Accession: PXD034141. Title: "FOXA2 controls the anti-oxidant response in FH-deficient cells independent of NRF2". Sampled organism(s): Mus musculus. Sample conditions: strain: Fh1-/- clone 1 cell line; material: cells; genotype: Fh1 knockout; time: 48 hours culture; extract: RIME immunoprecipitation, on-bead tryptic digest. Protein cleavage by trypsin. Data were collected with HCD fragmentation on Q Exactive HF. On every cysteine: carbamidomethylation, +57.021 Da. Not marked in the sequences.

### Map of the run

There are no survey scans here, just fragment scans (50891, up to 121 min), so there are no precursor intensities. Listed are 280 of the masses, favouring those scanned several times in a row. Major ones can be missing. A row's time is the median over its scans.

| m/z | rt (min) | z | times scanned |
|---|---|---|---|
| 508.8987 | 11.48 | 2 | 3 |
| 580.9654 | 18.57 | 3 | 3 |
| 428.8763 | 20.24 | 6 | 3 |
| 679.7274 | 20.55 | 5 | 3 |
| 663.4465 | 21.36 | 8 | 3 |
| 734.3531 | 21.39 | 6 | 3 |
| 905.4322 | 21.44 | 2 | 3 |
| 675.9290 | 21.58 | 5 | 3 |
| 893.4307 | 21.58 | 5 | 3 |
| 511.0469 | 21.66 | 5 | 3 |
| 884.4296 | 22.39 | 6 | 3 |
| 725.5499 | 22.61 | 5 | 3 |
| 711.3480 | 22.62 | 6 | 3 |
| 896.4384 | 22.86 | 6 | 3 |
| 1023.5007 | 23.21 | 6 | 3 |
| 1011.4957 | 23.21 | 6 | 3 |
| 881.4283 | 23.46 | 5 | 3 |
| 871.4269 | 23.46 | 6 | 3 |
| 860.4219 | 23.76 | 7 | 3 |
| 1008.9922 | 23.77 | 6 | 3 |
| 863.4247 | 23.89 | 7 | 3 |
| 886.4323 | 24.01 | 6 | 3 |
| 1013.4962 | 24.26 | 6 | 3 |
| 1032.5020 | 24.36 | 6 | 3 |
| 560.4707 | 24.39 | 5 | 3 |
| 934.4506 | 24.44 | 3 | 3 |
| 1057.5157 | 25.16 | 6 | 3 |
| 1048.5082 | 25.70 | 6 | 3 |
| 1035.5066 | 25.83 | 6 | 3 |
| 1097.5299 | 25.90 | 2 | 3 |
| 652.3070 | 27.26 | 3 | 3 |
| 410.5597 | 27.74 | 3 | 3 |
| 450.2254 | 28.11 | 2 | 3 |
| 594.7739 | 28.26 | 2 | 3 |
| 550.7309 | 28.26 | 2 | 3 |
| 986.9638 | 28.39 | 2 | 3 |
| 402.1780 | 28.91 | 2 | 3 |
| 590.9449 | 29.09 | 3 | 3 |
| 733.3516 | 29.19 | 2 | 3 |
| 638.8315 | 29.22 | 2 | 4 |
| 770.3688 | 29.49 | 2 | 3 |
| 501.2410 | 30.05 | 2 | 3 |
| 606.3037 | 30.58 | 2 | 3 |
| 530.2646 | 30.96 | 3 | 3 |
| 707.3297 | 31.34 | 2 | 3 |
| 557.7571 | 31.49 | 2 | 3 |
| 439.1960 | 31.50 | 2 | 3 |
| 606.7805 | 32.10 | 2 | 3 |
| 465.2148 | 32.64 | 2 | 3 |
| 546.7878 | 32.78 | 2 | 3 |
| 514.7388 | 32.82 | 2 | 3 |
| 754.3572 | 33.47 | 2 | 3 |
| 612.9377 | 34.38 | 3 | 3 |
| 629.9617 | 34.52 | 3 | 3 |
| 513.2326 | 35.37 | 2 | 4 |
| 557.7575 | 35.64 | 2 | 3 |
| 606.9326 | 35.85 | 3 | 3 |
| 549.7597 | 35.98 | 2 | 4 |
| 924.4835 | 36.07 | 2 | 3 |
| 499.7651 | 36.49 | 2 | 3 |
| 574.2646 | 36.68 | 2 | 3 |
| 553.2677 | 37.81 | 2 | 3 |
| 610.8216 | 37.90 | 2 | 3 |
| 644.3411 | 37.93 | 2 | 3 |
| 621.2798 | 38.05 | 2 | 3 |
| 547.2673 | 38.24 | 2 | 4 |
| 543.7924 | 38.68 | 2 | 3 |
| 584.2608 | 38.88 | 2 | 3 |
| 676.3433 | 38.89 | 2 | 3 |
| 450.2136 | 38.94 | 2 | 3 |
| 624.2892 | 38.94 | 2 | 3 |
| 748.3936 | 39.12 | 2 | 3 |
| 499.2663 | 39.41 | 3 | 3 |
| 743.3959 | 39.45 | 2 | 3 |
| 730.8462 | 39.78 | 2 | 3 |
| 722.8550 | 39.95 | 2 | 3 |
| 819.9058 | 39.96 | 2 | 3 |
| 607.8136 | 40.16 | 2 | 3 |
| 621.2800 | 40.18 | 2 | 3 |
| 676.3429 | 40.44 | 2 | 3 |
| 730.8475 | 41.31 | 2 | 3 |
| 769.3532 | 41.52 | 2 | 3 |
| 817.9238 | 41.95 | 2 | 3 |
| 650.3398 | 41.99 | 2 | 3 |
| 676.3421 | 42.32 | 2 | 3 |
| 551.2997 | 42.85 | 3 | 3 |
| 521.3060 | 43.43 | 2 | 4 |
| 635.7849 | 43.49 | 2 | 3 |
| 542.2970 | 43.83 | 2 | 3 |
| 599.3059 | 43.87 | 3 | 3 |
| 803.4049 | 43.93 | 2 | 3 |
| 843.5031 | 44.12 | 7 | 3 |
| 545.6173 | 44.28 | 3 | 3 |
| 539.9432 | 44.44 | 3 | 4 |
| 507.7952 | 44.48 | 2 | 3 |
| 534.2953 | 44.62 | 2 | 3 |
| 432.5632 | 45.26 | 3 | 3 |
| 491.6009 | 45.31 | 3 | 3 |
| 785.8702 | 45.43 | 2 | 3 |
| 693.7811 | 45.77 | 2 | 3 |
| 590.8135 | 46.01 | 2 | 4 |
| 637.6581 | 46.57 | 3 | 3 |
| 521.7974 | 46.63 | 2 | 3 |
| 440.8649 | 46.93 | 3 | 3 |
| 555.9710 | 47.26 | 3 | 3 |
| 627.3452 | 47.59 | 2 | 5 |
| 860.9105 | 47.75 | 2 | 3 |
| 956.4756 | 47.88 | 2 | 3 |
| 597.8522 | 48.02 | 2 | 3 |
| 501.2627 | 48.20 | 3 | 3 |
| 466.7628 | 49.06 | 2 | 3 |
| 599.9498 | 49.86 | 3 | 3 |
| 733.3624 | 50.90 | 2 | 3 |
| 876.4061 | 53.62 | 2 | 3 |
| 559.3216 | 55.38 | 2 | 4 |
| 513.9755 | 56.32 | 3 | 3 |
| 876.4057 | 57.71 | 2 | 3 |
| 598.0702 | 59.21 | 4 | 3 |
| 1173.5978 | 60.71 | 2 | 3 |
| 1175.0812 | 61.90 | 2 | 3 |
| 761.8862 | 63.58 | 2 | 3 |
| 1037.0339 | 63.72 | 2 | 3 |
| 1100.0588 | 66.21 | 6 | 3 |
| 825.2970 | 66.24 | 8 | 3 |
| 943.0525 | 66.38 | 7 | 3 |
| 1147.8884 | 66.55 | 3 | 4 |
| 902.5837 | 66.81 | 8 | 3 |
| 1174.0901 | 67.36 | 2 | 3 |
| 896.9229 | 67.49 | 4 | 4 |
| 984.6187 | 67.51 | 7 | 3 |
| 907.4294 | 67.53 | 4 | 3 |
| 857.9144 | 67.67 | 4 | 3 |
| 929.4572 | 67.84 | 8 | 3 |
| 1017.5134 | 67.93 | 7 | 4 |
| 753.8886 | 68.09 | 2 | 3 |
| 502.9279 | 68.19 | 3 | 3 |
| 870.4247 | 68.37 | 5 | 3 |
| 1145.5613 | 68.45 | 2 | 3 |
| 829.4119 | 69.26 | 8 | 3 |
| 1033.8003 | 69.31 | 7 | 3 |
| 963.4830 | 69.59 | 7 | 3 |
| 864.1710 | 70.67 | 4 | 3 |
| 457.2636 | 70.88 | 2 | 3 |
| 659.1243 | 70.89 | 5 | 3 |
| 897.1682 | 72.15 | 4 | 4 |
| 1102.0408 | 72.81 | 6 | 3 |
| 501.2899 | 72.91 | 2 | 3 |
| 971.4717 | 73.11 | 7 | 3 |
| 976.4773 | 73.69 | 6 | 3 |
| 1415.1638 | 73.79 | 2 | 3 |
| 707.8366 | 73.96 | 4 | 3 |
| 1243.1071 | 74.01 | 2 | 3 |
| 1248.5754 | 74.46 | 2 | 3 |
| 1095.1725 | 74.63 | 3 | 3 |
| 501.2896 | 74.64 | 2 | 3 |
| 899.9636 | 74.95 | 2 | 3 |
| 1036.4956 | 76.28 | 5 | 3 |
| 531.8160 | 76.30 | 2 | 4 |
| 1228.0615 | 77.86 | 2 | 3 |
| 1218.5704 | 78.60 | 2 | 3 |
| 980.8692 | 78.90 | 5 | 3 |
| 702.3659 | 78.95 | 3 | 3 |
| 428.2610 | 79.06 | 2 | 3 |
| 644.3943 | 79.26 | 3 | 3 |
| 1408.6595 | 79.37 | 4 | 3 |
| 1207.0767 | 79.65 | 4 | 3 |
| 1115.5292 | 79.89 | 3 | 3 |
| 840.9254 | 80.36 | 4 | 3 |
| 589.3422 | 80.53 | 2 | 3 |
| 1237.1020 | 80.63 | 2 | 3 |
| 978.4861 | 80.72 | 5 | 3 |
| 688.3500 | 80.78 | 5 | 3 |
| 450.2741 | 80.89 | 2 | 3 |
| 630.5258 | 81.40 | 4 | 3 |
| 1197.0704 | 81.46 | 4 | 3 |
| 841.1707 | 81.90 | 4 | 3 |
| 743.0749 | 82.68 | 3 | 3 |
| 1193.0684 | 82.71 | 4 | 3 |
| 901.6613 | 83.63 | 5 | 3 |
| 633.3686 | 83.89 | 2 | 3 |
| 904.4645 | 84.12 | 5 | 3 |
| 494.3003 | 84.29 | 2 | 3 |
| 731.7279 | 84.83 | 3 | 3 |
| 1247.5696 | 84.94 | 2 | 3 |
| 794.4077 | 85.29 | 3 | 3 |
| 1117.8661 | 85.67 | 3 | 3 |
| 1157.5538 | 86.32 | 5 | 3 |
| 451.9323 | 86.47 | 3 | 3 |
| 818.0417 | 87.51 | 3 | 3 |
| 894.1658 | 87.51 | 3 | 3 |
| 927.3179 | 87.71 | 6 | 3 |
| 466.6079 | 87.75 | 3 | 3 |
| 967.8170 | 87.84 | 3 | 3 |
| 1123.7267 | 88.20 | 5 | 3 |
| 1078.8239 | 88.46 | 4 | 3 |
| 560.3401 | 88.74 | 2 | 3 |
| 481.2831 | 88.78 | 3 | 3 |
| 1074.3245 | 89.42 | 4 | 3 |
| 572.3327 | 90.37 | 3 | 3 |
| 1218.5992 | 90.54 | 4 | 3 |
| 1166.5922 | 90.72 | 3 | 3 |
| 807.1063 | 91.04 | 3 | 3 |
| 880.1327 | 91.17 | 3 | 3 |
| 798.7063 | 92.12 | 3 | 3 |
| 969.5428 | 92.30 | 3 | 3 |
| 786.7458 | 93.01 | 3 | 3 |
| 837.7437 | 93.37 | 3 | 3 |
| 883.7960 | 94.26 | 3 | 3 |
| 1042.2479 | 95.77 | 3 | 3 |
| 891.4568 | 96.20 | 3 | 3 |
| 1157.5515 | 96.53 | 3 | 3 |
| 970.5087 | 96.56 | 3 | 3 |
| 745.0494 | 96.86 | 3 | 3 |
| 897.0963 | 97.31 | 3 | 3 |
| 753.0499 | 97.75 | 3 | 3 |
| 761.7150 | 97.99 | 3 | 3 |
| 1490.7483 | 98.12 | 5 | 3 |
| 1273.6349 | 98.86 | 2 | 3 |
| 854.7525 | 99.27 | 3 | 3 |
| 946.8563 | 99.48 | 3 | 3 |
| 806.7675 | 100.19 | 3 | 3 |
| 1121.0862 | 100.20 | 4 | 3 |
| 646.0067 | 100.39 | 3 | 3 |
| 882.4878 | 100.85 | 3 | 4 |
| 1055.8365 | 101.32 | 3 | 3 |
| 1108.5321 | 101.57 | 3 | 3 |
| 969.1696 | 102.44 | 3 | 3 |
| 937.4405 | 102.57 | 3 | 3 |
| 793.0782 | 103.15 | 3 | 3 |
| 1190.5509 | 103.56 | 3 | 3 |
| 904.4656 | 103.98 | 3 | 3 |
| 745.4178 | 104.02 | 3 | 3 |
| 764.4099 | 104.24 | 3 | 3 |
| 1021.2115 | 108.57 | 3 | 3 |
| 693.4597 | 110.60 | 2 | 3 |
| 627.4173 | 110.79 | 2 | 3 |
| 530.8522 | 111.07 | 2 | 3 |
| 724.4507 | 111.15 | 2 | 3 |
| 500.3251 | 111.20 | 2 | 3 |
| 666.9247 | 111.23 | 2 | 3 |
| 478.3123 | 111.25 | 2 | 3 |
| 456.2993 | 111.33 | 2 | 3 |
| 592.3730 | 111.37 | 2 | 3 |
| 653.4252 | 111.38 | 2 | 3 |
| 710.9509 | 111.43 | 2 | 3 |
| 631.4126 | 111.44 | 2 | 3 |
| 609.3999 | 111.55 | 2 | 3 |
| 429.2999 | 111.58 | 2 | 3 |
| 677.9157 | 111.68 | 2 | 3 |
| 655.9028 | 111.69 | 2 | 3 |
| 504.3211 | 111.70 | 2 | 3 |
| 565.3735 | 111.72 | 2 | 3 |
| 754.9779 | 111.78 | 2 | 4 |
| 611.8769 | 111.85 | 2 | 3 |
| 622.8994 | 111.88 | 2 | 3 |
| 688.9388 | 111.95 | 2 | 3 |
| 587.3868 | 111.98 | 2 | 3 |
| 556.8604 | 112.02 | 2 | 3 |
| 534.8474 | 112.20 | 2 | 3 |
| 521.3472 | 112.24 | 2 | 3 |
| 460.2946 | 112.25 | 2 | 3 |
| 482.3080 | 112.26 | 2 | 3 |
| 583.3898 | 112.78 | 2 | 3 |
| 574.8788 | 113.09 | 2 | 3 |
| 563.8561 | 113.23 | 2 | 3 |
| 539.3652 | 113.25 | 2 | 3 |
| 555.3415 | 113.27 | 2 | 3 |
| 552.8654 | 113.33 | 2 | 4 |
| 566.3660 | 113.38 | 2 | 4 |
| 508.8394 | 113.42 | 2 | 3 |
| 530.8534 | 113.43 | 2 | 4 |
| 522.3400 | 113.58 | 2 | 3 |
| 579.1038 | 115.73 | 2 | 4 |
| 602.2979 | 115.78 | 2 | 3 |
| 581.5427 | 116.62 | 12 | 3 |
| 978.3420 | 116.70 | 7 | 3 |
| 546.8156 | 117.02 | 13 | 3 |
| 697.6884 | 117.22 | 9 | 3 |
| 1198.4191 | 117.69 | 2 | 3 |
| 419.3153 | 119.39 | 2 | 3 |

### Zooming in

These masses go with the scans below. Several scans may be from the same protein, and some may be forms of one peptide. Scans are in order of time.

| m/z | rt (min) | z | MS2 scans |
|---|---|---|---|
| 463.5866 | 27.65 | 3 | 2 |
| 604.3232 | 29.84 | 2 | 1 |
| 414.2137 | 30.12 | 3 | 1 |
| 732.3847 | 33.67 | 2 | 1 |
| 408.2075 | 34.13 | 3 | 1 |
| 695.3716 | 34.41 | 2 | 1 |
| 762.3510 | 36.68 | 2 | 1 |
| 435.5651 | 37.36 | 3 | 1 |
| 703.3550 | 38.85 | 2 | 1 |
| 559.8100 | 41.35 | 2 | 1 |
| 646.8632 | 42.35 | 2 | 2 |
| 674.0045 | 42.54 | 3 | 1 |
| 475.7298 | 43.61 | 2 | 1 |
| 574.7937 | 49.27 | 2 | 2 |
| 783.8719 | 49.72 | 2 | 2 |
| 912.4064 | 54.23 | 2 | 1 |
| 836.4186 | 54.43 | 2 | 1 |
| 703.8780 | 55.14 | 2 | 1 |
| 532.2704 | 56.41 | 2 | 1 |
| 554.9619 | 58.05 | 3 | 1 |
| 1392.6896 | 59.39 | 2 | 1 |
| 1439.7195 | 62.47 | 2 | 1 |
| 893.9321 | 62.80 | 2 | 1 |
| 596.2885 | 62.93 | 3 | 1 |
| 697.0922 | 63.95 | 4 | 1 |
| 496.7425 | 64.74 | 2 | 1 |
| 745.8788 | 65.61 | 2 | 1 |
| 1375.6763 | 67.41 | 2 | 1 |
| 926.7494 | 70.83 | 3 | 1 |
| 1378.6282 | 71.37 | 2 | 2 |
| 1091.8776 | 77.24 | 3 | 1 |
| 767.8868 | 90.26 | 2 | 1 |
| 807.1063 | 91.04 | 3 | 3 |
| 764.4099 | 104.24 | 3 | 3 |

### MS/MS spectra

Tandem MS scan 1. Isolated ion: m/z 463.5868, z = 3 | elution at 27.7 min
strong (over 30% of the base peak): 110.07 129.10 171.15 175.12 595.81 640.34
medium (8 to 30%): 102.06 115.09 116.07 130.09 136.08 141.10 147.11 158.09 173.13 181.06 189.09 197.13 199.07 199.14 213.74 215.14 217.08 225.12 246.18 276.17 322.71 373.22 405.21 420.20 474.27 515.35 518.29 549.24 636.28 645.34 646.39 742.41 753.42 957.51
Fragment assignments: y1 (175.12), y5 2+ (322.71), y10 2+ (595.81), y11 2+ (645.34), b2 (199.14), y1-NH3 (158.09), y6-NH3 (742.41), y8-NH3 (957.51), a2 (171.15), imm(E) (102.06)
Proposed sequence: VVSETNDTRVLR
Reliability: strong
Source protein: Keratin, type I cytoskeletal 18 (Krt18, P05784) (or a close relative)

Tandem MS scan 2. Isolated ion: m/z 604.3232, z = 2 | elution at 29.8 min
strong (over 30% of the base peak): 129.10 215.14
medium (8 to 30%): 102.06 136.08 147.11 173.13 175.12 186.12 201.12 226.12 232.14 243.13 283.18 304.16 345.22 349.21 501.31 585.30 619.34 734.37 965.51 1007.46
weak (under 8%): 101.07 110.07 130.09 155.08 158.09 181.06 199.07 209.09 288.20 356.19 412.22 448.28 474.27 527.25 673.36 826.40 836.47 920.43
Fragment assignments: y1 (147.11), y3 (349.21), y4 (448.28), y8 (836.47), y9 (965.51), b2 (243.13), y1-H2O (129.10), y1-NH3 (130.09), a2 (215.14), imm(E) (102.06)
Proposed sequence: IEESTTVVTTK
Reliability: very strong
Source protein: Keratin, type I cytoskeletal 18 (Krt18, P05784) (or a close relative)

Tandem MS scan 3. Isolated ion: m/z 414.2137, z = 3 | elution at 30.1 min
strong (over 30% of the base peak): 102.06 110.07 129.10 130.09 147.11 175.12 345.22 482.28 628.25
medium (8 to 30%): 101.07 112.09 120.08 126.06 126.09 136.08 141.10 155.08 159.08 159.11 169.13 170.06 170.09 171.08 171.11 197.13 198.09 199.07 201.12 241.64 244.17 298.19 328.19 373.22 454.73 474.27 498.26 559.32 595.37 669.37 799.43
Fragment assignments: y1 (175.12), y3 (345.22), y4 (482.28), y4 2+ (241.64), y5 (595.37), y5 2+ (298.19), y3-NH3 (328.19), y8-H2O 2+ (454.73), b2-H2O (198.09), b2-NH3 (199.07), b6-H2O (628.25), a1 (101.07), int(GL) (171.11), imm(E) (102.06), imm(H) (110.07), imm(R-NH3) (112.09)
Proposed sequence: QSVESDIHGLR
Reliability: strong
Source protein: Keratin, type I cytoskeletal 18 (Krt18, P05784) (or a close relative)

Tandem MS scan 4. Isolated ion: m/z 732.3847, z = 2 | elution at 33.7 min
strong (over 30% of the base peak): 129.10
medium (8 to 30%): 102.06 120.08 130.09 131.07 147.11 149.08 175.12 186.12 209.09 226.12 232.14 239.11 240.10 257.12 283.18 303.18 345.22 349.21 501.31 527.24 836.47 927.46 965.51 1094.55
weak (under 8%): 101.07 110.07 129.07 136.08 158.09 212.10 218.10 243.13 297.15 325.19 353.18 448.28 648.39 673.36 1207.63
Relative to scan 2, this peptide measures about 256.12 Da heavier. Recurring here: that scan's y1, y3, y4, y8 and y9.
Fragment assignments: y1 (147.11), y3 (349.21), y4 (448.28), y6 (648.39), y8 (836.47), y9 (965.51), y10 (1094.55), y11 (1207.63), b2 (257.12), y1-H2O (129.10), y1-NH3 (130.09), b2-H2O (239.11), b2-NH3 (240.10), b3-NH3 (353.18), a1 (101.07), imm(E) (102.06)
Proposed sequence: QQIEESTTVVTTK
Reliability: very strong
Source protein: Keratin, type I cytoskeletal 18 (Krt18, P05784) (or a close relative)

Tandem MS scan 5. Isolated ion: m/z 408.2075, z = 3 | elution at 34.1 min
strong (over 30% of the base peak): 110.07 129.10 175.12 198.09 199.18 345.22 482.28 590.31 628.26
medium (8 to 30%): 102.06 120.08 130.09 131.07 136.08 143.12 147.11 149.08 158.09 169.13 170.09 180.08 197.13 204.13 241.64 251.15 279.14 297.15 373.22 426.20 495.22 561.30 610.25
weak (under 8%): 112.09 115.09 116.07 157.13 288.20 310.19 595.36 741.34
Against scan 3, this peptide measures about 18.02 Da lighter. The peaks in common include scan 3's y1, y3, y4, y4 2+ and y5.
Fragment assignments: y1 (175.12), y2 (288.20), y3 (345.22), y4 (482.28), y4 2+ (241.64), y5 (595.36), b2 (198.09), b3 (297.15), b4 (426.20), b6 (628.26), b7 (741.34), y1-NH3 (158.09), b2-H2O (180.08), b3-H2O (279.14), b5-H2O (495.22), b6-H2O (610.25), a2 (170.09), int(IH) (251.15), imm(E) (102.06), imm(H) (110.07), imm(R-NH3) (112.09)
Proposed sequence: QS(-h2o)VESDIHGLR
Reliability: strong
Source protein: Keratin, type I cytoskeletal 18 (Krt18, P05784) (or a close relative)

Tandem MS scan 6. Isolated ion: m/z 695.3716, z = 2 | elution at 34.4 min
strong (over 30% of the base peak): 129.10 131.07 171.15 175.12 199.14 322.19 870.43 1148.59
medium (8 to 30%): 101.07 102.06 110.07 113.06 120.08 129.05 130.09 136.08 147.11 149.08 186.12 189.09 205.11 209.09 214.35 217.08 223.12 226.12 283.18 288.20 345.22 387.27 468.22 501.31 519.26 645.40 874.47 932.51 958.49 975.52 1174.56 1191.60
Fragment assignments: y1 (175.12), y2 (288.20), y3 (387.27), y5 (645.40), y7 (874.47), y8 (975.52), y10 (1191.60), b2 (199.14), y8-NH3 (958.49), y10-NH3 (1174.56), a2 (171.15), imm(E) (102.06)
Proposed sequence: VVSETNDTR(cit)VLR
Reliability: strong
Source protein: Keratin, type I cytoskeletal 18 (Krt18, P05784) (or a close relative)

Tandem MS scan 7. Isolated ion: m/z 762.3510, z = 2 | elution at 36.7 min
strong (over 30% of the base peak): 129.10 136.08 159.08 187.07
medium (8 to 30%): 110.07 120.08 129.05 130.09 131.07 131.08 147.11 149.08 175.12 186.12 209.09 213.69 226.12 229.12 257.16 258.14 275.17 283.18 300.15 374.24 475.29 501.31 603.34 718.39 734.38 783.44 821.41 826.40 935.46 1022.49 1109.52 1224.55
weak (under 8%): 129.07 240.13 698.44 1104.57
Fragment assignments: y1 (147.11), y2 (275.17), y3 (374.24), y4 (475.29), y5 (603.34), y6 (734.38), y7 (821.41), y8 (935.46), y9 (1022.49), y10 (1109.52), y11 (1224.55), b2 (187.07), b3 (300.15), y1-H2O (129.10), y1-NH3 (130.09), y2-H2O (257.16), y2-NH3 (258.14), a2 (159.08), int(LD) (229.12)
Proposed sequence: DALDSSNSMQTVQK
Reliability: very strong
Source protein: Keratin, type I cytoskeletal 18 (Krt18, P05784) (or a close relative)

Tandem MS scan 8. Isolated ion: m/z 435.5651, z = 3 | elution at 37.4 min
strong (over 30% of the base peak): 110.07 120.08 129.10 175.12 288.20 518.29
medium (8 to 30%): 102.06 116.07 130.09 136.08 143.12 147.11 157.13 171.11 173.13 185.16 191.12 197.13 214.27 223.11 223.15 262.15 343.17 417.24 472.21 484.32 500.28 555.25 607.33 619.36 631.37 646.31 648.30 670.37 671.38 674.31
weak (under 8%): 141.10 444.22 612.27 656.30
Fragment assignments: y1 (175.12), y2 (288.20), y3 (417.24), y4 (518.29), y5 (631.37), b3 (343.17), b4 (472.21), b6 (674.31), y4-H2O (500.28), b5-H2O (555.25), b6-H2O (656.30), a4 (444.22), a6 (646.31), imm(E) (102.06)
Proposed sequence: RDAETTLTELR
Reliability: very strong
Source protein: Keratin, type I cytoskeletal 18 (Krt18, P05784) (or a close relative)

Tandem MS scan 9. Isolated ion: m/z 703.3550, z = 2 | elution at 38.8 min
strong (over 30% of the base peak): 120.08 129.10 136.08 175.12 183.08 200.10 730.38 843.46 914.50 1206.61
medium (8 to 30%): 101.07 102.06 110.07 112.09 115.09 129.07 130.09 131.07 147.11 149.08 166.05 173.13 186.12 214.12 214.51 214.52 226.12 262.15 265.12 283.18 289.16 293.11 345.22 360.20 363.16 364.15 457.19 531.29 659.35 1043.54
Fragment assignments: y1 (175.12), y2 (289.16), y3 (531.29), y4 (659.35), y5 (730.38), y6 (843.46), y7 (914.50), y8 (1043.54), y9 (1206.61), b2 (200.10), b3 (363.16), b2-NH3 (183.08), int(YE-CO) (265.12), int(YE) (293.11), int(YEA) (364.15), imm(Q) (101.07), imm(E) (102.06), imm(R-NH3) (112.09), imm(Y) (136.08)
Proposed sequence: AQYEALAQK(glut)NR
Reliability: strong
Source protein: Keratin, type I cytoskeletal 18 (Krt18, P05784) (or a close relative)

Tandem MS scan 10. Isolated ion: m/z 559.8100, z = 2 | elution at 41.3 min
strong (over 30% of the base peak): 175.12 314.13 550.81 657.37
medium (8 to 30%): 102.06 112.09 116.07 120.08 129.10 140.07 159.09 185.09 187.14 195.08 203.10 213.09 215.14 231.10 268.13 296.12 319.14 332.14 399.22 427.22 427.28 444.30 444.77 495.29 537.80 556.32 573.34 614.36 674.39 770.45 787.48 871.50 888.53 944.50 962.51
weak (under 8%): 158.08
Fragment assignments: y1 (175.12), y3 (444.30), y4 (573.34), y5 (674.39), y6 (787.48), y7 (888.53), y7 2+ (444.77), y8 2+ (495.29), b2 (231.10), b3 (332.14), b8 (944.50), y3-NH3 (427.28), y4-NH3 (556.32), y5-NH3 (657.37), y6-NH3 (770.45), y7-NH3 (871.50), b2-H2O (213.09), b3-H2O (314.13), b4-H2O (427.22), a1 (102.06), a2 (203.10), p-H2O 2+ (550.81), int(TL-CO) (187.14), int(TL) (215.14), imm(R-NH3) (112.09)
Proposed sequence: ETTLTELRR
Reliability: very strong
Source protein: Keratin, type I cytoskeletal 18 (Krt18, P05784) (or a close relative)

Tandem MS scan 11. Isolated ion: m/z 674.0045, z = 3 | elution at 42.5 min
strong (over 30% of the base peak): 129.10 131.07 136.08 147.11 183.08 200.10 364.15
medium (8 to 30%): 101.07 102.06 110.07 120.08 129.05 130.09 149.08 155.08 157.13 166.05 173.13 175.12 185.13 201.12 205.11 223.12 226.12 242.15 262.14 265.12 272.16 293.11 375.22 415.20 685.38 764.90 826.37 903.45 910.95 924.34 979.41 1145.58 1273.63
Relative to scan 9, the neutral mass is about 614.30 Da heavier. Recurring here: scan 9's b2. Moved by the same mass: scan 9's y2 to 903.45 (y7 here), y3 to 1145.58 (y8 here), y4 to 1273.63 (y9 here).
Fragment assignments: y1 (147.11), y2 (262.14), y3 (375.22), y7 (903.45), y8 (1145.58), y9 (1273.63), y12 2+ (764.90), y14 2+ (910.95), b2 (200.10), y1-H2O (129.10), y1-NH3 (130.09), b2-NH3 (183.08), int(YEA) (364.15), imm(Q) (101.07), imm(E) (102.06), imm(Y) (136.08)
Proposed sequence: AQYEALAQK(glut)NREELDK
Reliability: strong
Source protein: Keratin, type I cytoskeletal 18 (Krt18, P05784) (or a close relative)

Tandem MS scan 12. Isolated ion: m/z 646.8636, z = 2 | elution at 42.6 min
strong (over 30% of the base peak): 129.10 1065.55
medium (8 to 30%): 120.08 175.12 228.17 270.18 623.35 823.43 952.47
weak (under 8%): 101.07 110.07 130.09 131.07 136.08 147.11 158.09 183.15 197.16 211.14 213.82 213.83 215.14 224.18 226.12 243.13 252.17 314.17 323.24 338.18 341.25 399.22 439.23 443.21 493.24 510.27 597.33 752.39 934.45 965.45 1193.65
Fragment assignments: y1 (175.12), y2 (338.18), y3 (439.23), y4 (510.27), y5 (623.35), y6 (752.39), y7 (823.43), y8 (952.47), y9 (1065.55), y10 (1193.65), y10 2+ (597.33), b2 (228.17), b3 (341.25), y1-NH3 (158.09), y4-NH3 (493.24), y8-H2O (934.45), b2-NH3 (211.14), b3-H2O (323.24), int(LE-CO) (215.14), int(LE) (243.13), int(LEA) (314.17), int(LEAE) (443.21), imm(Y) (136.08)
Proposed sequence: VKLEAEIATYR
Reliability: very strong
Source protein: Keratin, type I cytoskeletal 18 (Krt18, P05784) (or a close relative)

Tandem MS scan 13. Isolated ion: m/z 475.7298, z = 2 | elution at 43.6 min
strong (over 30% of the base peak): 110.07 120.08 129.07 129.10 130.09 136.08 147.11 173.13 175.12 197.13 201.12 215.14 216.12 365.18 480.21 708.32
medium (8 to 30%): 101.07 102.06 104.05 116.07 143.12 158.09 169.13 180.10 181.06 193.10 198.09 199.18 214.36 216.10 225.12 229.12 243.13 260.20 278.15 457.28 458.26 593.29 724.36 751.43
Fragment assignments: y1 (147.11), y2 (278.15), y3 (365.18), y4 (480.21), y5 (593.29), y6 (708.32), b2 (243.13), y1-H2O (129.10), y1-NH3 (130.09), b2-H2O (225.12), a1 (102.06), a2 (215.14), imm(M) (104.05)
Proposed sequence: EIDLDSMK
Reliability: very strong
Source protein: Keratin, type I cytoskeletal 18 (Krt18, P05784) (or a close relative)

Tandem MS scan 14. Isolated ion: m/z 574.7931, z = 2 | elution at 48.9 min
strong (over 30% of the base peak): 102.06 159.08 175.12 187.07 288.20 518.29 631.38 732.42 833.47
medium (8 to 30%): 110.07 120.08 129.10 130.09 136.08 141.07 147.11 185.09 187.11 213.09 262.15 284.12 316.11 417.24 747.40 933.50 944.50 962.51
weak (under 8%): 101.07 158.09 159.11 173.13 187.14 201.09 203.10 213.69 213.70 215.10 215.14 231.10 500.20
Relative to scan 8, this peptide measures about 156.10 Da lighter. Shared peaks include that scan's y1, y2, y3, y4 and y5. Moved by the same mass: scan 8's b3 to 187.07 (b2 here), b4 to 316.11 (b3 here).
Fragment assignments: y1 (175.12), y2 (288.20), y3 (417.24), y4 (518.29), y5 (631.38), y6 (732.42), y7 (833.47), y8 (962.51), b2 (187.07), b3 (316.11), y1-NH3 (158.09), y8-H2O (944.50), b5-H2O (500.20), a2 (159.08), int(TT-H2O) (185.09), int(TL-CO) (187.14), int(AE) (201.09), int(TT) (203.10), int(ET-H2O) (213.09), int(TL) (215.14), int(ET) (231.10), imm(E) (102.06)
Proposed sequence: DAETTLTELR
Reliability: very strong
Source protein: Keratin, type I cytoskeletal 18 (Krt18, P05784) (or a close relative)

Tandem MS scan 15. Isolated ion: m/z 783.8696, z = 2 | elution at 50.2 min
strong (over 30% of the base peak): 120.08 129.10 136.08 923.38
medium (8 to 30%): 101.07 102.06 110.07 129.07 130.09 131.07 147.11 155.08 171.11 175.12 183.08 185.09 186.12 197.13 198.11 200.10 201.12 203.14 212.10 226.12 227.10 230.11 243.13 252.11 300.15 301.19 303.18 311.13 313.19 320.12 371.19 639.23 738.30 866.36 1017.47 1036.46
Fragment assignments: y2 (203.14), b2 (252.11), b5 (639.23), b6 (738.30), b7 (866.36), b8 (923.38), b9 (1036.46), y3-H2O (313.19), int(GLE) (300.15), int(GLEA) (371.19), imm(Q) (101.07), imm(E) (102.06), imm(H) (110.07)
Proposed sequence: NHEEEVQGLEAQIA
Reliability: very strong
Source protein: Keratin, type I cytoskeletal 18 (Krt18, P05784) (or a close relative)

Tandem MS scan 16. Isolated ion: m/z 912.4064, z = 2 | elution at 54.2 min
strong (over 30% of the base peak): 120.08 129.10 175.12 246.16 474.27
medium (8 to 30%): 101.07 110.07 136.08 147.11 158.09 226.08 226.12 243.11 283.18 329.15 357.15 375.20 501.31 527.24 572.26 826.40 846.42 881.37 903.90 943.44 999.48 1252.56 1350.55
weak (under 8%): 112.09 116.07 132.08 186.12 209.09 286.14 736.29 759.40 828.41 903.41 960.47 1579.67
Fragment assignments: y1 (175.12), y2 (246.16), y3 (375.20), y4 (474.27), y7 (759.40), y8 (846.42), y9 (960.47), b2 (243.11), b3 (357.15), b12 (1350.55), y1-NH3 (158.09), y5-NH3 (572.26), y8-H2O (828.41), y9-NH3 (943.44), b2-NH3 (226.08), p-H2O 2+ (903.41), p-NH3 2+ (903.90), int(LGD) (286.14), imm(Q) (101.07), imm(R-NH3) (112.09)
Proposed sequence: NQNINLENSLGDVEAR + a calcium ion in place of two protons (+37.947 Da) (site open)
Reliability: strong
Source protein: Keratin, type I cytoskeletal 18 (Krt18, P05784) (or a close relative)

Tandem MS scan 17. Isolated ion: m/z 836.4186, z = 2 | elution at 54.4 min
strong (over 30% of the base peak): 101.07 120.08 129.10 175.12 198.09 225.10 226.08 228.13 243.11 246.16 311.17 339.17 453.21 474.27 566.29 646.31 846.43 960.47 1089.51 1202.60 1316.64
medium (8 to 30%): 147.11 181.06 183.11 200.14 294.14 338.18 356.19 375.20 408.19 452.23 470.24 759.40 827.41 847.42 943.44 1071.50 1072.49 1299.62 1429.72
Relative to scan 16, the neutral mass is about 151.98 Da lighter. Recurring here: that scan's y1, y2, y3, y4, y7, y8 and y9.
Fragment assignments: y1 (175.12), y2 (246.16), y3 (375.20), y4 (474.27), y6 (646.31), y7 (759.40), y8 (846.43), y9 (960.47), y10 (1089.51), y11 (1202.60), y12 (1316.64), y13 (1429.72), b2 (243.11), b3 (356.19), b4 (470.24), y9-NH3 (943.44), y10-H2O (1071.50), y10-NH3 (1072.49), y12-NH3 (1299.62), b2-H2O (225.10), b2-NH3 (226.08), b3-H2O (338.18), b3-NH3 (339.17), b4-H2O (452.23), b4-NH3 (453.21), b5-NH3 (566.29), a1 (101.07), p-H2O 2+ (827.41), int(NI-CO) (200.14), int(NI) (228.13)
Proposed sequence: QNINLENSLGDVEAR
Reliability: very strong
Source protein: Keratin, type I cytoskeletal 18 (Krt18, P05784) (or a close relative)

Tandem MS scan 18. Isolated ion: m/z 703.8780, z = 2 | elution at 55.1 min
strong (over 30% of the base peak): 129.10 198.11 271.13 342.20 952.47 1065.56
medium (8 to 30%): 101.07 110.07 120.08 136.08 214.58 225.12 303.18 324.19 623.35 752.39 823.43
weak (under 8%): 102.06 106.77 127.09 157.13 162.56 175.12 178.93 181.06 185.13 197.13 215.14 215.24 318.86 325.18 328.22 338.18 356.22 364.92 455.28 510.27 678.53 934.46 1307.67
Relative to scan 12, this peptide measures about 114.03 Da heavier. Recurring here: that scan's y1, y2, y4, y5, y6, y7, y8 and y9. Shifted by that mass: that scan's b2 to 342.20, b3 to 455.28, y10 to 1307.67.
Fragment assignments: y1 (175.12), y2 (338.18), y4 (510.27), y5 (623.35), y6 (752.39), y7 (823.43), y8 (952.47), y9 (1065.56), y10 (1307.67), b2 (342.20), b3 (455.28), y5-H2O 2+ (303.18), y8-H2O (934.46), b2-H2O (324.19), b2-NH3 (325.18), int(IA-CO) (157.13), int(IA) (185.13), int(K(glut)L-CO) (328.22), int(K(glut)L) (356.22), imm(E) (102.06), imm(Y) (136.08)
Proposed sequence: VK(glut)LEAEIATYR
Reliability: strong
Source protein: Keratin, type I cytoskeletal 18 (Krt18, P05784) (or a close relative)

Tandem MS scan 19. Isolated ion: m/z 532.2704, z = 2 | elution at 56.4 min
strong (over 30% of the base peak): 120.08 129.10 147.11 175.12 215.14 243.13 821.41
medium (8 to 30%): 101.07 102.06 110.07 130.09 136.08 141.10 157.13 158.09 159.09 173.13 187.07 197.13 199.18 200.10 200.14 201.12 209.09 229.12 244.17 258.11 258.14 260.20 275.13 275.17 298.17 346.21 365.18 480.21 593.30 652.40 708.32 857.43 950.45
Against scan 13, this peptide measures about 113.08 Da heavier. Shared peaks include that scan's y1, y3, y4, y5 and y6.
Fragment assignments: y1 (147.11), y3 (365.18), y4 (480.21), y5 (593.30), y6 (708.32), y7 (821.41), y8 (950.45), b2 (243.13), y1-H2O (129.10), y1-NH3 (130.09), a2 (215.14), imm(E) (102.06)
Proposed sequence: LEIDLDSMK
Reliability: very strong
Source protein: Keratin, type I cytoskeletal 18 (Krt18, P05784) (or a close relative)

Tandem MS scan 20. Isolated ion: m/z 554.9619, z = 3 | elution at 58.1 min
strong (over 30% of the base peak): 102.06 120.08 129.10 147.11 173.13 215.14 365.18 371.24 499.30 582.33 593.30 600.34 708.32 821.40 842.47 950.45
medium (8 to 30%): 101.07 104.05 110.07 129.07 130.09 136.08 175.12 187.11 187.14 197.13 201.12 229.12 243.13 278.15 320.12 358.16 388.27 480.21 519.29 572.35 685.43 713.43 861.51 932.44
Against scan 19, the neutral mass is about 599.34 Da heavier. Shared peaks include scan 19's y1, y3, y4, y5, y6, y7 and y8. Shifted by that mass: that scan's b2 to 842.47 (b7 here).
Fragment assignments: y1 (147.11), y2 (278.15), y3 (365.18), y4 (480.21), y5 (593.30), y6 (708.32), y7 (821.40), y8 (950.45), b3 (371.24), b4 (499.30), b5 (600.34), b6 (713.43), b7 (842.47), y1-H2O (129.10), y1-NH3 (130.09), y8-H2O (932.44), b5-H2O (582.33), a5 (572.35), a6 (685.43), int(TL-CO) (187.14), int(TL-H2O) (197.13), int(ID-CO) (201.12), int(TL) (215.14), int(ID) (229.12), int(LE) (243.13), int(EID) (358.16), imm(Q) (101.07), imm(E) (102.06), imm(M) (104.05)
Proposed sequence: RTLQTLEIDLDSMK
Reliability: very strong
Source protein: Keratin, type I cytoskeletal 18 (Krt18, P05784) (or a close relative)

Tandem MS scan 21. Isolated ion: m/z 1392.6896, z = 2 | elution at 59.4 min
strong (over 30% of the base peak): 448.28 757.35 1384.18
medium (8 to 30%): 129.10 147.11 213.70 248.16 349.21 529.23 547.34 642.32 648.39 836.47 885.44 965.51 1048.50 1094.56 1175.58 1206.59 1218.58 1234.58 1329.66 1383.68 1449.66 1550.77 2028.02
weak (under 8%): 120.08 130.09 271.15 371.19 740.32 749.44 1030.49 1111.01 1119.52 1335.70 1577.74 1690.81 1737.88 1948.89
Against scan 4, the neutral mass is about 1320.61 Da heavier. Shared peaks include that scan's y1, y3, y4, y6, y8, y9 and y10. Shifted by that mass: scan 4's b2 to 1577.74 (b12 here).
Fragment assignments: y1 (147.11), y2 (248.16), y3 (349.21), y4 (448.28), y5 (547.34), y6 (648.39), y7 (749.44), y8 (836.47), y9 (965.51), y10 (1094.56), y12 (1335.70), y14 (1550.77), y17 (2028.02), b2 (271.15), b4 (529.23), b5 (642.32), b6 (757.35), b7 (885.44), b8 (1048.50), b9 (1234.58), b11 (1449.66), b12 (1577.74), b13 (1690.81), b15 (1948.89), b18 2+ (1119.52), b20 2+ (1218.58), y1-H2O (129.10), y1-NH3 (130.09), b6-NH3 (740.32), b8-H2O (1030.49), b18-NH3 2+ (1111.01), a9 (1206.59), p-H2O 2+ (1383.68), p-NH3 2+ (1384.18), int(QIE) (371.19)
Proposed sequence: NREELDKYWSQQIEESTTVVTTK
Reliability: very strong
Source protein: Keratin, type I cytoskeletal 18 (Krt18, P05784) (or a close relative)

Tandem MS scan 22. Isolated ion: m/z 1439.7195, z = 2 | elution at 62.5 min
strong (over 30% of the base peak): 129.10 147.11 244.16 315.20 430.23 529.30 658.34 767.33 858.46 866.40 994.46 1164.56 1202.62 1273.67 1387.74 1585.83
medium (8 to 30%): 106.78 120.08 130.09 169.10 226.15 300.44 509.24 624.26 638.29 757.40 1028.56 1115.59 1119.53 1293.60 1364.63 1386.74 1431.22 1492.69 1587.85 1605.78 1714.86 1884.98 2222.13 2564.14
Fragment assignments: y1 (147.11), y2 (244.16), y3 (315.20), y4 (430.23), y5 (529.30), y6 (658.34), y7 (757.40), y8 (858.46), y10 (1028.56), y11 (1115.59), y12 (1202.62), y13 (1273.67), y14 (1386.74), y16 (1585.83), y17 (1714.86), y19 (1884.98), b4 (509.24), b5 (638.29), b6 (767.33), b7 (866.40), b8 (994.46), b10 (1164.56), b11 (1293.60), b12 (1364.63), b13 (1492.69), b14 (1605.78), y1-H2O (129.10), y1-NH3 (130.09), y2-H2O (226.15), p-NH3 2+ (1431.22), int(AP) (169.10), y14 M+1 (1387.74)
Proposed sequence: KNHEEEVQGLEAQIASSGLTVEVDAPK
Reliability: very strong
Source protein: Keratin, type I cytoskeletal 18 (Krt18, P05784) (or a close relative)

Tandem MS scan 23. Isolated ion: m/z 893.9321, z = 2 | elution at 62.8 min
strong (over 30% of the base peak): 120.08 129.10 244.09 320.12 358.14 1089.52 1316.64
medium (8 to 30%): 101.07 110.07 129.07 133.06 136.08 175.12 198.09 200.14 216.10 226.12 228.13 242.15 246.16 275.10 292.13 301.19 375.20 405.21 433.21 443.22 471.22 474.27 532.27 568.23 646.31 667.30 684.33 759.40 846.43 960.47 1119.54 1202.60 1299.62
Relative to scan 16, this peptide measures about 36.95 Da lighter. The peaks in common include that scan's y1, y2, y3, y4, y7, y8 and y9.
Fragment assignments: y1 (175.12), y2 (246.16), y3 (375.20), y4 (474.27), y6 (646.31), y7 (759.40), y8 (846.43), y9 (960.47), y10 (1089.52), y11 (1202.60), y12 (1316.64), b2 (244.09), b3 (358.14), b4 (471.22), y12-NH3 (1299.62), b5-NH3 (568.23), a2 (216.10), a4 (443.22), int(NI-CO) (200.14), int(NI) (228.13), imm(Q) (101.07)
Proposed sequence: N(deam)QNINLENSLGDVEAR
Reliability: moderate
Not ruled out: NQ(deam)NINLENSLGDVEAR - very weak
Source protein: Keratin, type I cytoskeletal 18 (Krt18, P05784) (or a close relative)

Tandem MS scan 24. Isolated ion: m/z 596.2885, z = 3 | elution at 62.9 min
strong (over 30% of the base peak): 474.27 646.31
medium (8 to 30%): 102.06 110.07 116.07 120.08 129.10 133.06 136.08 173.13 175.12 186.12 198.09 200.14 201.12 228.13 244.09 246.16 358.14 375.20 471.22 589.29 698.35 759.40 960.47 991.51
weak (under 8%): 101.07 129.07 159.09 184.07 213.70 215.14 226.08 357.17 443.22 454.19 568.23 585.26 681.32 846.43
Against scan 16, the neutral mass is about 36.95 Da lighter. Shared peaks include that scan's y1, y2, y3, y4, y7, y8 and y9.
Fragment assignments: y1 (175.12), y2 (246.16), y3 (375.20), y4 (474.27), y5 (589.29), y6 (646.31), y7 (759.40), y8 (846.43), y9 (960.47), b2 (244.09), b3 (358.14), b4 (471.22), b5 (585.26), b6 (698.35), b2-H2O (226.08), b4-NH3 (454.19), b5-NH3 (568.23), b6-NH3 (681.32), a4 (443.22), int(SL-CO) (173.13), int(NI-CO) (200.14), int(SL) (201.12), int(NI) (228.13), int(NLE) (357.17), imm(Q) (101.07), imm(E) (102.06)
Proposed sequence: N(deam)QNINLENSLGDVEAR
Reliability: weak
Not ruled out: NQ(deam)NINLENSLGDVEAR - very weak; NQN(deam)INLENSLGDVEAR - very weak
Source protein: Keratin, type I cytoskeletal 18 (Krt18, P05784) (or a close relative)

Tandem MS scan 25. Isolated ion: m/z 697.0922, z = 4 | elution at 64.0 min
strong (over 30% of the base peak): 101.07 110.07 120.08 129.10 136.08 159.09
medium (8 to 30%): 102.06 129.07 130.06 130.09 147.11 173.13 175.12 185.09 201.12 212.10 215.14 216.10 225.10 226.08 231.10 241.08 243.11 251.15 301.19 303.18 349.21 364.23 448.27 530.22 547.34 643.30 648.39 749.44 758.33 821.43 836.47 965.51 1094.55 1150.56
Against scan 21, the neutral mass is about 0.98 Da heavier. Shared peaks include that scan's y3, y4, y5, y6, y7, y8, y9 and y10. Shifted by that mass: that scan's b4 to 530.22, b5 to 643.30, b6 to 758.33.
Fragment assignments: y1 (147.11), y3 (349.21), y4 (448.27), y5 (547.34), y6 (648.39), y7 (749.44), y8 (836.47), y9 (965.51), y10 (1094.55), b4 (530.22), b5 (643.30), b6 (758.33), y1-H2O (129.10), y1-NH3 (130.09), imm(Q) (101.07), imm(E) (102.06), imm(Y) (136.08), imm(W) (159.09)
Proposed sequence: N(deam)REELDKYWSQQIEESTTVVTTK
Reliability: strong
Source protein: Keratin, type I cytoskeletal 18 (Krt18, P05784) (or a close relative)

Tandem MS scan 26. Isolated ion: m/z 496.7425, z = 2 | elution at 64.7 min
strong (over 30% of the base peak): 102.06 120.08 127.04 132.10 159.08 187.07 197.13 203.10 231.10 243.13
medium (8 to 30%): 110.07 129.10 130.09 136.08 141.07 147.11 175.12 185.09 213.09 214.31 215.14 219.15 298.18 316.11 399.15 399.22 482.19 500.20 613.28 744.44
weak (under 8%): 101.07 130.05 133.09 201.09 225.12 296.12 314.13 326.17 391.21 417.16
Against scan 14, the neutral mass is about 156.10 Da lighter. Recurring here: that scan's b2 and b3. Moved by the same mass: that scan's y2 to 132.10 (y1 here).
Fragment assignments: y1 (132.10), b2 (187.07), b3 (316.11), b4 (417.16), y2-H2O (243.13), b4-H2O (399.15), b5-H2O (500.20), b6-H2O (613.28), a2 (159.08), imm(E) (102.06)
Proposed sequence: DAETTLTEL
Reliability: very strong
Source protein: Keratin, type I cytoskeletal 18 (Krt18, P05784) (or a close relative)

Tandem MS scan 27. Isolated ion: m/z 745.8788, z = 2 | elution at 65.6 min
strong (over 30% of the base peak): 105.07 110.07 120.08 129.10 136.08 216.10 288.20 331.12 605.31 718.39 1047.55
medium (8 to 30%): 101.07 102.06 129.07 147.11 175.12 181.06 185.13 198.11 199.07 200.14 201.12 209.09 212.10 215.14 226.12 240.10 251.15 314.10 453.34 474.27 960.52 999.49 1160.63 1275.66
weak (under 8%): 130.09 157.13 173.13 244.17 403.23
Fragment assignments: y1 (175.12), y2 (288.20), y3 (403.23), y4 (474.27), y5 (605.31), y6 (718.39), y7 (960.52), y8 (1047.55), y9 (1160.63), y10 (1275.66), b2 (216.10), b3 (331.12), b2-NH3 (199.07), b3-NH3 (314.10), b8-H2O (999.49), int(LS-CO) (173.13), int(LS) (201.12), imm(Q) (101.07)
Proposed sequence: SQDLSK(glut)IMADIR
Reliability: strong
Source protein: Keratin, type I cytoskeletal 18 (Krt18, P05784) (or a close relative)

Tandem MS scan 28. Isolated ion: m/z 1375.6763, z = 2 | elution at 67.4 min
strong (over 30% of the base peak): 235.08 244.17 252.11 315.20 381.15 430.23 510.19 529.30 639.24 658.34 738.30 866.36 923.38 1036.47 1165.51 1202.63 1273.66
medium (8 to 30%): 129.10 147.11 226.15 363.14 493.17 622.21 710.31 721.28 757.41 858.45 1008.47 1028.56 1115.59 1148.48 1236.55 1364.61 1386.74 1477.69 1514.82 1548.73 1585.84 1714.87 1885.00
Compared with scan 22, the neutral mass is about 128.09 Da lighter. The peaks in common include that scan's y10, y11, y12, y13, y14, y16, y17 and y19. Shifted by that mass: scan 22's b4 to 381.15 (b3 here), b5 to 510.19 (b4 here), b6 to 639.24 (b5 here), b7 to 738.30 (b6 here), b8 to 866.36 (b7 here).
Fragment assignments: y1 (147.11), y2 (244.17), y3 (315.20), y4 (430.23), y5 (529.30), y6 (658.34), y7 (757.41), y8 (858.45), y10 (1028.56), y11 (1115.59), y12 (1202.63), y13 (1273.66), y14 (1386.74), y16 (1585.84), y17 (1714.87), y19 (1885.00), b2 (252.11), b3 (381.15), b4 (510.19), b5 (639.24), b6 (738.30), b7 (866.36), b8 (923.38), b9 (1036.47), b10 (1165.51), b11 (1236.55), b12 (1364.61), b13 (1477.69), b14 (1548.73), y1-H2O (129.10), y2-H2O (226.15), b2-NH3 (235.08), b3-H2O (363.14), b4-NH3 (493.17), b5-NH3 (622.21), b6-NH3 (721.28), b10-NH3 (1148.48), a6 (710.31), a9 (1008.47)
Proposed sequence: NHEEEVQGLEAQIASSGLTVEVDAPK
Reliability: very strong
Source protein: Keratin, type I cytoskeletal 18 (Krt18, P05784) (or a close relative)

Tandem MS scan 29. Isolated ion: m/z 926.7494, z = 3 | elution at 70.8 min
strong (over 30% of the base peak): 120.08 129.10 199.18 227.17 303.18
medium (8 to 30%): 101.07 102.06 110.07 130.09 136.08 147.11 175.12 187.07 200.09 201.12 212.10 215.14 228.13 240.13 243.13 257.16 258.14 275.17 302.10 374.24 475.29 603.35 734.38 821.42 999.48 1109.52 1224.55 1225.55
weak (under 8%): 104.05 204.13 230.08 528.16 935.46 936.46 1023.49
Fragment assignments: y1 (147.11), y2 (275.17), y3 (374.24), y4 (475.29), y5 (603.35), y6 (734.38), y7 (821.42), y8 (935.46), y10 (1109.52), y11 (1224.55), b2 (227.17), y1-H2O (129.10), y1-NH3 (130.09), y2-H2O (257.16), y2-NH3 (258.14), a2 (199.18), int(GE) (187.07), int(SL) (201.12), int(LE-CO) (215.14), int(LN) (228.13), int(LE) (243.13), int(EDG) (302.10), imm(Q) (101.07), imm(E) (102.06), imm(M) (104.05), imm(F) (120.08), y8 M+1 (936.46), y11 M+1 (1225.55)
Proposed sequence: LLEDGEDFSLNDALDSSNSMQTVQK plus a sodium ion in place of a proton (+21.982 Da), site not determined
Reliability: weak
Source protein: Keratin, type I cytoskeletal 18 (Krt18, P05784) (or a close relative), if the peptide is right

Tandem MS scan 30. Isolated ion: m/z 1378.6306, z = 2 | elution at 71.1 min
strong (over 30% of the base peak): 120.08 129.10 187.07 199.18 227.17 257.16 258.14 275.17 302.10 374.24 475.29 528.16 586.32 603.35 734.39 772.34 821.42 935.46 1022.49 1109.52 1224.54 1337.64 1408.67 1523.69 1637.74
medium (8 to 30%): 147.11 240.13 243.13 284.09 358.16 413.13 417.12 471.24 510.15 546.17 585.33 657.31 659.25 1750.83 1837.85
Compared with scan 7, this peptide measures about 1232.56 Da heavier. Recurring here: that scan's y4, y5, y6, y7, y8, y9, y10 and y11.
Fragment assignments: y1 (147.11), y2 (275.17), y3 (374.24), y4 (475.29), y5 (603.35), y6 (734.39), y7 (821.42), y8 (935.46), y9 (1022.49), y10 (1109.52), y11 (1224.54), y12 (1337.64), y13 (1408.67), y14 (1523.69), y15 (1637.74), y16 (1750.83), y17 (1837.85), b2 (227.17), b4 (471.24), b6 (657.31), b7 (772.34), y1-H2O (129.10), y2-H2O (257.16), y2-NH3 (258.14), y5-H2O (585.33), y5-NH3 (586.32), a2 (199.18), int(GE) (187.07), int(LE) (243.13), int(EDG-H2O) (284.09), int(EDG) (302.10), int(LED) (358.16), int(DGED) (417.12), imm(F) (120.08)
Proposed sequence: LLEDGEDFSLNDALDSSNSMQTVQK
Reliability: very strong
Source protein: Keratin, type I cytoskeletal 18 (Krt18, P05784) (or a close relative)

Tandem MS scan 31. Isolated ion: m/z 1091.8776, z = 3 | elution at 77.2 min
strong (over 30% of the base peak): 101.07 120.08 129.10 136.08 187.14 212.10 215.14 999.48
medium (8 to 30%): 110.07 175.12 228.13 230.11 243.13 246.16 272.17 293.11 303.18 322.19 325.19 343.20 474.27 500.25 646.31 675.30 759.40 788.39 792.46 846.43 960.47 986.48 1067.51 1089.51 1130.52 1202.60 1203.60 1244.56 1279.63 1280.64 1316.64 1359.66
Compared with scan 17, this peptide measures about 1601.79 Da heavier. Shared peaks include that scan's y4, y6, y7, y8, y9, y10, y11 and y12.
Fragment assignments: y1 (175.12), y2 (246.16), y4 (474.27), y6 (646.31), y7 (759.40), y8 (846.43), y9 (960.47), y10 (1089.51), y11 (1202.60), y12 (1316.64), b2 (215.14), b3 (343.20), b3-H2O (325.19), a2 (187.14), imm(Q) (101.07), y11 M+1 (1203.60)
Proposed sequence: TLQTLEIDLDSMKNQNINLENSLGDVEAR
Reliability: strong
Source protein: Keratin, type I cytoskeletal 18 (Krt18, P05784) (or a close relative)

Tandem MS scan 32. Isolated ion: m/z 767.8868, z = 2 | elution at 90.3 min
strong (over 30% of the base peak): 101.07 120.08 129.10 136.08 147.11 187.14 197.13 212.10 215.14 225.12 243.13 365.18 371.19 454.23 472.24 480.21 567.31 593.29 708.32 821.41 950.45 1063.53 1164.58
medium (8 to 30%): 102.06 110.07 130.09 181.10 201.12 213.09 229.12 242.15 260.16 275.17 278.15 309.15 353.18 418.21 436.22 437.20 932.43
Relative to scan 20, the neutral mass is about 128.10 Da lighter. Shared peaks include that scan's y1, y2, y3, y4, y5, y6, y7 and y8. Shifted by that mass: scan 20's b3 to 243.13 (b2 here), b4 to 371.19 (b3 here), b5 to 472.24 (b4 here).
Fragment assignments: y1 (147.11), y2 (278.15), y3 (365.18), y4 (480.21), y5 (593.29), y6 (708.32), y7 (821.41), y8 (950.45), y9 (1063.53), y10 (1164.58), b2 (243.13), b3 (371.19), b4 (472.24), y1-H2O (129.10), y1-NH3 (130.09), y8-H2O (932.43), b2-H2O (225.12), b3-H2O (353.18), b4-H2O (454.23), b5-H2O (567.31), a1 (102.06), a2 (215.14), int(ID-CO) (201.12), int(ID) (229.12), int(LQ) (242.15), imm(Q) (101.07)
Proposed sequence: (fo)-TLQTLEIDLDSMK
Reliability: strong
Source protein: Keratin, type I cytoskeletal 18 (Krt18, P05784) (or a close relative)

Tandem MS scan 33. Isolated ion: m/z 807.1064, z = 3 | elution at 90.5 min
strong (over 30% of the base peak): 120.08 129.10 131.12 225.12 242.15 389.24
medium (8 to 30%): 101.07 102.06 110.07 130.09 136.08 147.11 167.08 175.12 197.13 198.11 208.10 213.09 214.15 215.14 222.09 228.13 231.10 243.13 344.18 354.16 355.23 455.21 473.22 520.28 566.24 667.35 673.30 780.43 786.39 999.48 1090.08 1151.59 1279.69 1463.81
Fragment assignments: y1 (147.11), y2 (389.24), y3 (520.28), y4 (667.35), y5 (780.43), y8 (1151.59), y9 (1279.69), y11 (1463.81), b2 (242.15), b3 (355.23), y1-H2O (129.10), y1-NH3 (130.09), b2-NH3 (225.12), a2 (214.15), int(ET-H2O) (213.09), int(LE-CO) (215.14), int(ET) (231.10), int(LE) (243.13), int(LET) (344.18), int(LETE) (473.22), imm(Q) (101.07), imm(E) (102.06), imm(F) (120.08)
Proposed sequence: LQLETEIEALKEELLFMK(glut)K
Reliability: strong
Source protein: Keratin, type I cytoskeletal 18 (Krt18, P05784) (or a close relative)

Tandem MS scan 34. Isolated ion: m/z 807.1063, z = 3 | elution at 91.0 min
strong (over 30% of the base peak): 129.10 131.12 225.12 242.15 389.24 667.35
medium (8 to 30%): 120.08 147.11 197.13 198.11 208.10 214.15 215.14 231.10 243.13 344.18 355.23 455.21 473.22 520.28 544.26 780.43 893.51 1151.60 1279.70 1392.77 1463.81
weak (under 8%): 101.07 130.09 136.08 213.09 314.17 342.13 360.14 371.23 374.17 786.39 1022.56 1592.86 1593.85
The same precursor as scan 33. Recurring here: scan 33's y1, y2, y3, y4, y5, y8, y9 and y11.
Fragment assignments: y1 (147.11), y2 (389.24), y3 (520.28), y4 (667.35), y5 (780.43), y6 (893.51), y7 (1022.56), y8 (1151.60), y9 (1279.70), y10 (1392.77), y11 (1463.81), y12 (1592.86), b2 (242.15), b3 (355.23), y1-H2O (129.10), y1-NH3 (130.09), y2-H2O (371.23), b2-NH3 (225.12), a2 (214.15), int(ET-H2O) (213.09), int(LE-CO) (215.14), int(ET) (231.10), int(LE) (243.13), int(IEA) (314.17), int(ETE-H2O) (342.13), int(LET) (344.18), int(ETE) (360.14), int(MK(glut)) (374.17), int(LETE) (473.22), imm(Q) (101.07), imm(F) (120.08), y12 M+1 (1593.85)
Proposed sequence: LQLETEIEALKEELLFMK(glut)K
Reliability: strong
Source protein: Keratin, type I cytoskeletal 18 (Krt18, P05784) (or a close relative)

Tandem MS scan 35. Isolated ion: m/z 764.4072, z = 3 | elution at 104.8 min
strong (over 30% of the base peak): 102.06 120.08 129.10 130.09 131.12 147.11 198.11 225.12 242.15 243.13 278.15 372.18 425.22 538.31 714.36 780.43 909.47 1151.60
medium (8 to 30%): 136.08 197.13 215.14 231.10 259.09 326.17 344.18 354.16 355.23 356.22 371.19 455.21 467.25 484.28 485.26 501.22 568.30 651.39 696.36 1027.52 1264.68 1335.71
Against scan 34, this peptide measures about 128.10 Da lighter. Recurring here: scan 34's b2, b3 and y1. Moved by the same mass: scan 34's y9 to 1151.60 (y8 here), y10 to 1264.68 (y9 here), y11 to 1335.71 (y10 here).
Fragment assignments: y1 (147.11), y2 (278.15), y3 (425.22), y4 (538.31), y5 (651.39), y6 (780.43), y7 (909.47), y8 (1151.60), y9 (1264.68), y10 (1335.71), b2 (242.15), b3 (355.23), b4 (484.28), b6 (714.36), b9 (1027.52), y1-H2O (129.10), y1-NH3 (130.09), b2-NH3 (225.12), b4-NH3 (467.25), b5-NH3 (568.30), b6-H2O (696.36), int(LE-CO) (215.14), int(ET) (231.10), int(LE) (243.13), int(EE) (259.09), int(LET-H2O) (326.17), int(LET) (344.18), int(K(glut)E-H2O) (354.16), int(LK(glut)) (356.22), int(QLE) (371.19), int(K(glut)E) (372.18), int(LK(glut)E) (485.26), int(K(glut)EE) (501.22), imm(E) (102.06), imm(F) (120.08)
Proposed sequence: LQLETEIEALK(glut)EELLFMK
Reliability: strong
Source protein: Keratin, type I cytoskeletal 18 (Krt18, P05784) (or a close relative)

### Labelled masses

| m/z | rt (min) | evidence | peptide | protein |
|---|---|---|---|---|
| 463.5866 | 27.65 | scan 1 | VVSETNDTRVLR | Krt18 (or a close relative) |
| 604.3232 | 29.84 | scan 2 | IEESTTVVTTK | Krt18 (or a close relative) |
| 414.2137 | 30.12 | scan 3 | QSVESDIHGLR | Krt18 (or a close relative) |
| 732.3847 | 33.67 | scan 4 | QQIEESTTVVTTK | Krt18 (or a close relative) |
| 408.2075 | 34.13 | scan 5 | QS(-h2o)VESDIHGLR | Krt18 (or a close relative) |
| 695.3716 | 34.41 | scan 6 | VVSETNDTR(cit)VLR | Krt18 (or a close relative) |
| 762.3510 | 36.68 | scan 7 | DALDSSNSMQTVQK | Krt18 (or a close relative) |
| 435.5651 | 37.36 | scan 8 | RDAETTLTELR | Krt18 (or a close relative) |
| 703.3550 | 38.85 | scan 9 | AQYEALAQK(glut)NR | Krt18 (or a close relative) |
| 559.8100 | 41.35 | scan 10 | ETTLTELRR | Krt18 (or a close relative) |
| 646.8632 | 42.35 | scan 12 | VKLEAEIATYR | Krt18 (or a close relative) |
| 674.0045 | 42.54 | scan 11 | AQYEALAQK(glut)NREELDK | Krt18 (or a close relative) |
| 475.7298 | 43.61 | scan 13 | EIDLDSMK | Krt18 (or a close relative) |
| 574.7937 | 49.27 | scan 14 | DAETTLTELR | Krt18 (or a close relative) |
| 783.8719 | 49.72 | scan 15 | NHEEEVQGLEAQIA | Krt18 (or a close relative) |
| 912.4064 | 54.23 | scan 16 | NQNINLENSLGDVEAR with a calcium ion in place of two protons (+37.947 Da) (unlocalised) | Krt18 (or a close relative) |
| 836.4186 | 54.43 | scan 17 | QNINLENSLGDVEAR | Krt18 (or a close relative) |
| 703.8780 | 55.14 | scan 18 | VK(glut)LEAEIATYR | Krt18 (or a close relative) |
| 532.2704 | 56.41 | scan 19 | LEIDLDSMK | Krt18 (or a close relative) |
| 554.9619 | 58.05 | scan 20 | RTLQTLEIDLDSMK | Krt18 (or a close relative) |
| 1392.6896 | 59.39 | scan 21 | NREELDKYWSQQIEESTTVVTTK | Krt18 (or a close relative) |
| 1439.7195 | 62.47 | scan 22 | KNHEEEVQGLEAQIASSGLTVEVDAPK | Krt18 (or a close relative) |
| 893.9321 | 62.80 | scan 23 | N(deam)QNINLENSLGDVEAR (site uncertain) | Krt18 (or a close relative) |
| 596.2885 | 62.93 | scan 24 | N(deam)QNINLENSLGDVEAR (site uncertain) | Krt18 (or a close relative) |
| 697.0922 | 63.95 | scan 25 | N(deam)REELDKYWSQQIEESTTVVTTK | Krt18 (or a close relative) |
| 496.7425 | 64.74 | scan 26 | DAETTLTEL | Krt18 (or a close relative) |
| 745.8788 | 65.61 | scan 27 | SQDLSK(glut)IMADIR | Krt18 (or a close relative) |
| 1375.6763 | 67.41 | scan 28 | NHEEEVQGLEAQIASSGLTVEVDAPK | Krt18 (or a close relative) |
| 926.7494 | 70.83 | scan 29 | LLEDGEDFSLNDALDSSNSMQTVQK and a sodium ion in place of a proton (+21.982 Da), position not fixed by the fragments (only a guess) | Krt18 (or a close relative), if the peptide is right |
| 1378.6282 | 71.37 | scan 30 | LLEDGEDFSLNDALDSSNSMQTVQK | Krt18 (or a close relative) |
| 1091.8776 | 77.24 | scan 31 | TLQTLEIDLDSMKNQNINLENSLGDVEAR | Krt18 (or a close relative) |
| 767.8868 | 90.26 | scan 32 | (fo)-TLQTLEIDLDSMK | Krt18 (or a close relative) |
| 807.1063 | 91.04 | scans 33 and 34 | LQLETEIEALKEELLFMK(glut)K | Krt18 (or a close relative) |
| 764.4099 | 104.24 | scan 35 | LQLETEIEALK(glut)EELLFMK | Krt18 (or a close relative) |

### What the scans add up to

- Scans 1, 2, 3, 4, 5, 6, 7, 8, 9, 10, 11, 12, 13, 14, 15, 16, 17, 18, 19, 20, 21, 22, 23, 24, 25, 26, 27, 28, 30, 31, 32, 33, 34 and 35: 27 peptides of Keratin, type I cytoskeletal 18 (Krt18, P05784). These scans cover residues 169-179, 190-278, 283-323, 364-374, 376-400 and 411-422 of its 423 residues. Scan 29 may belong here too.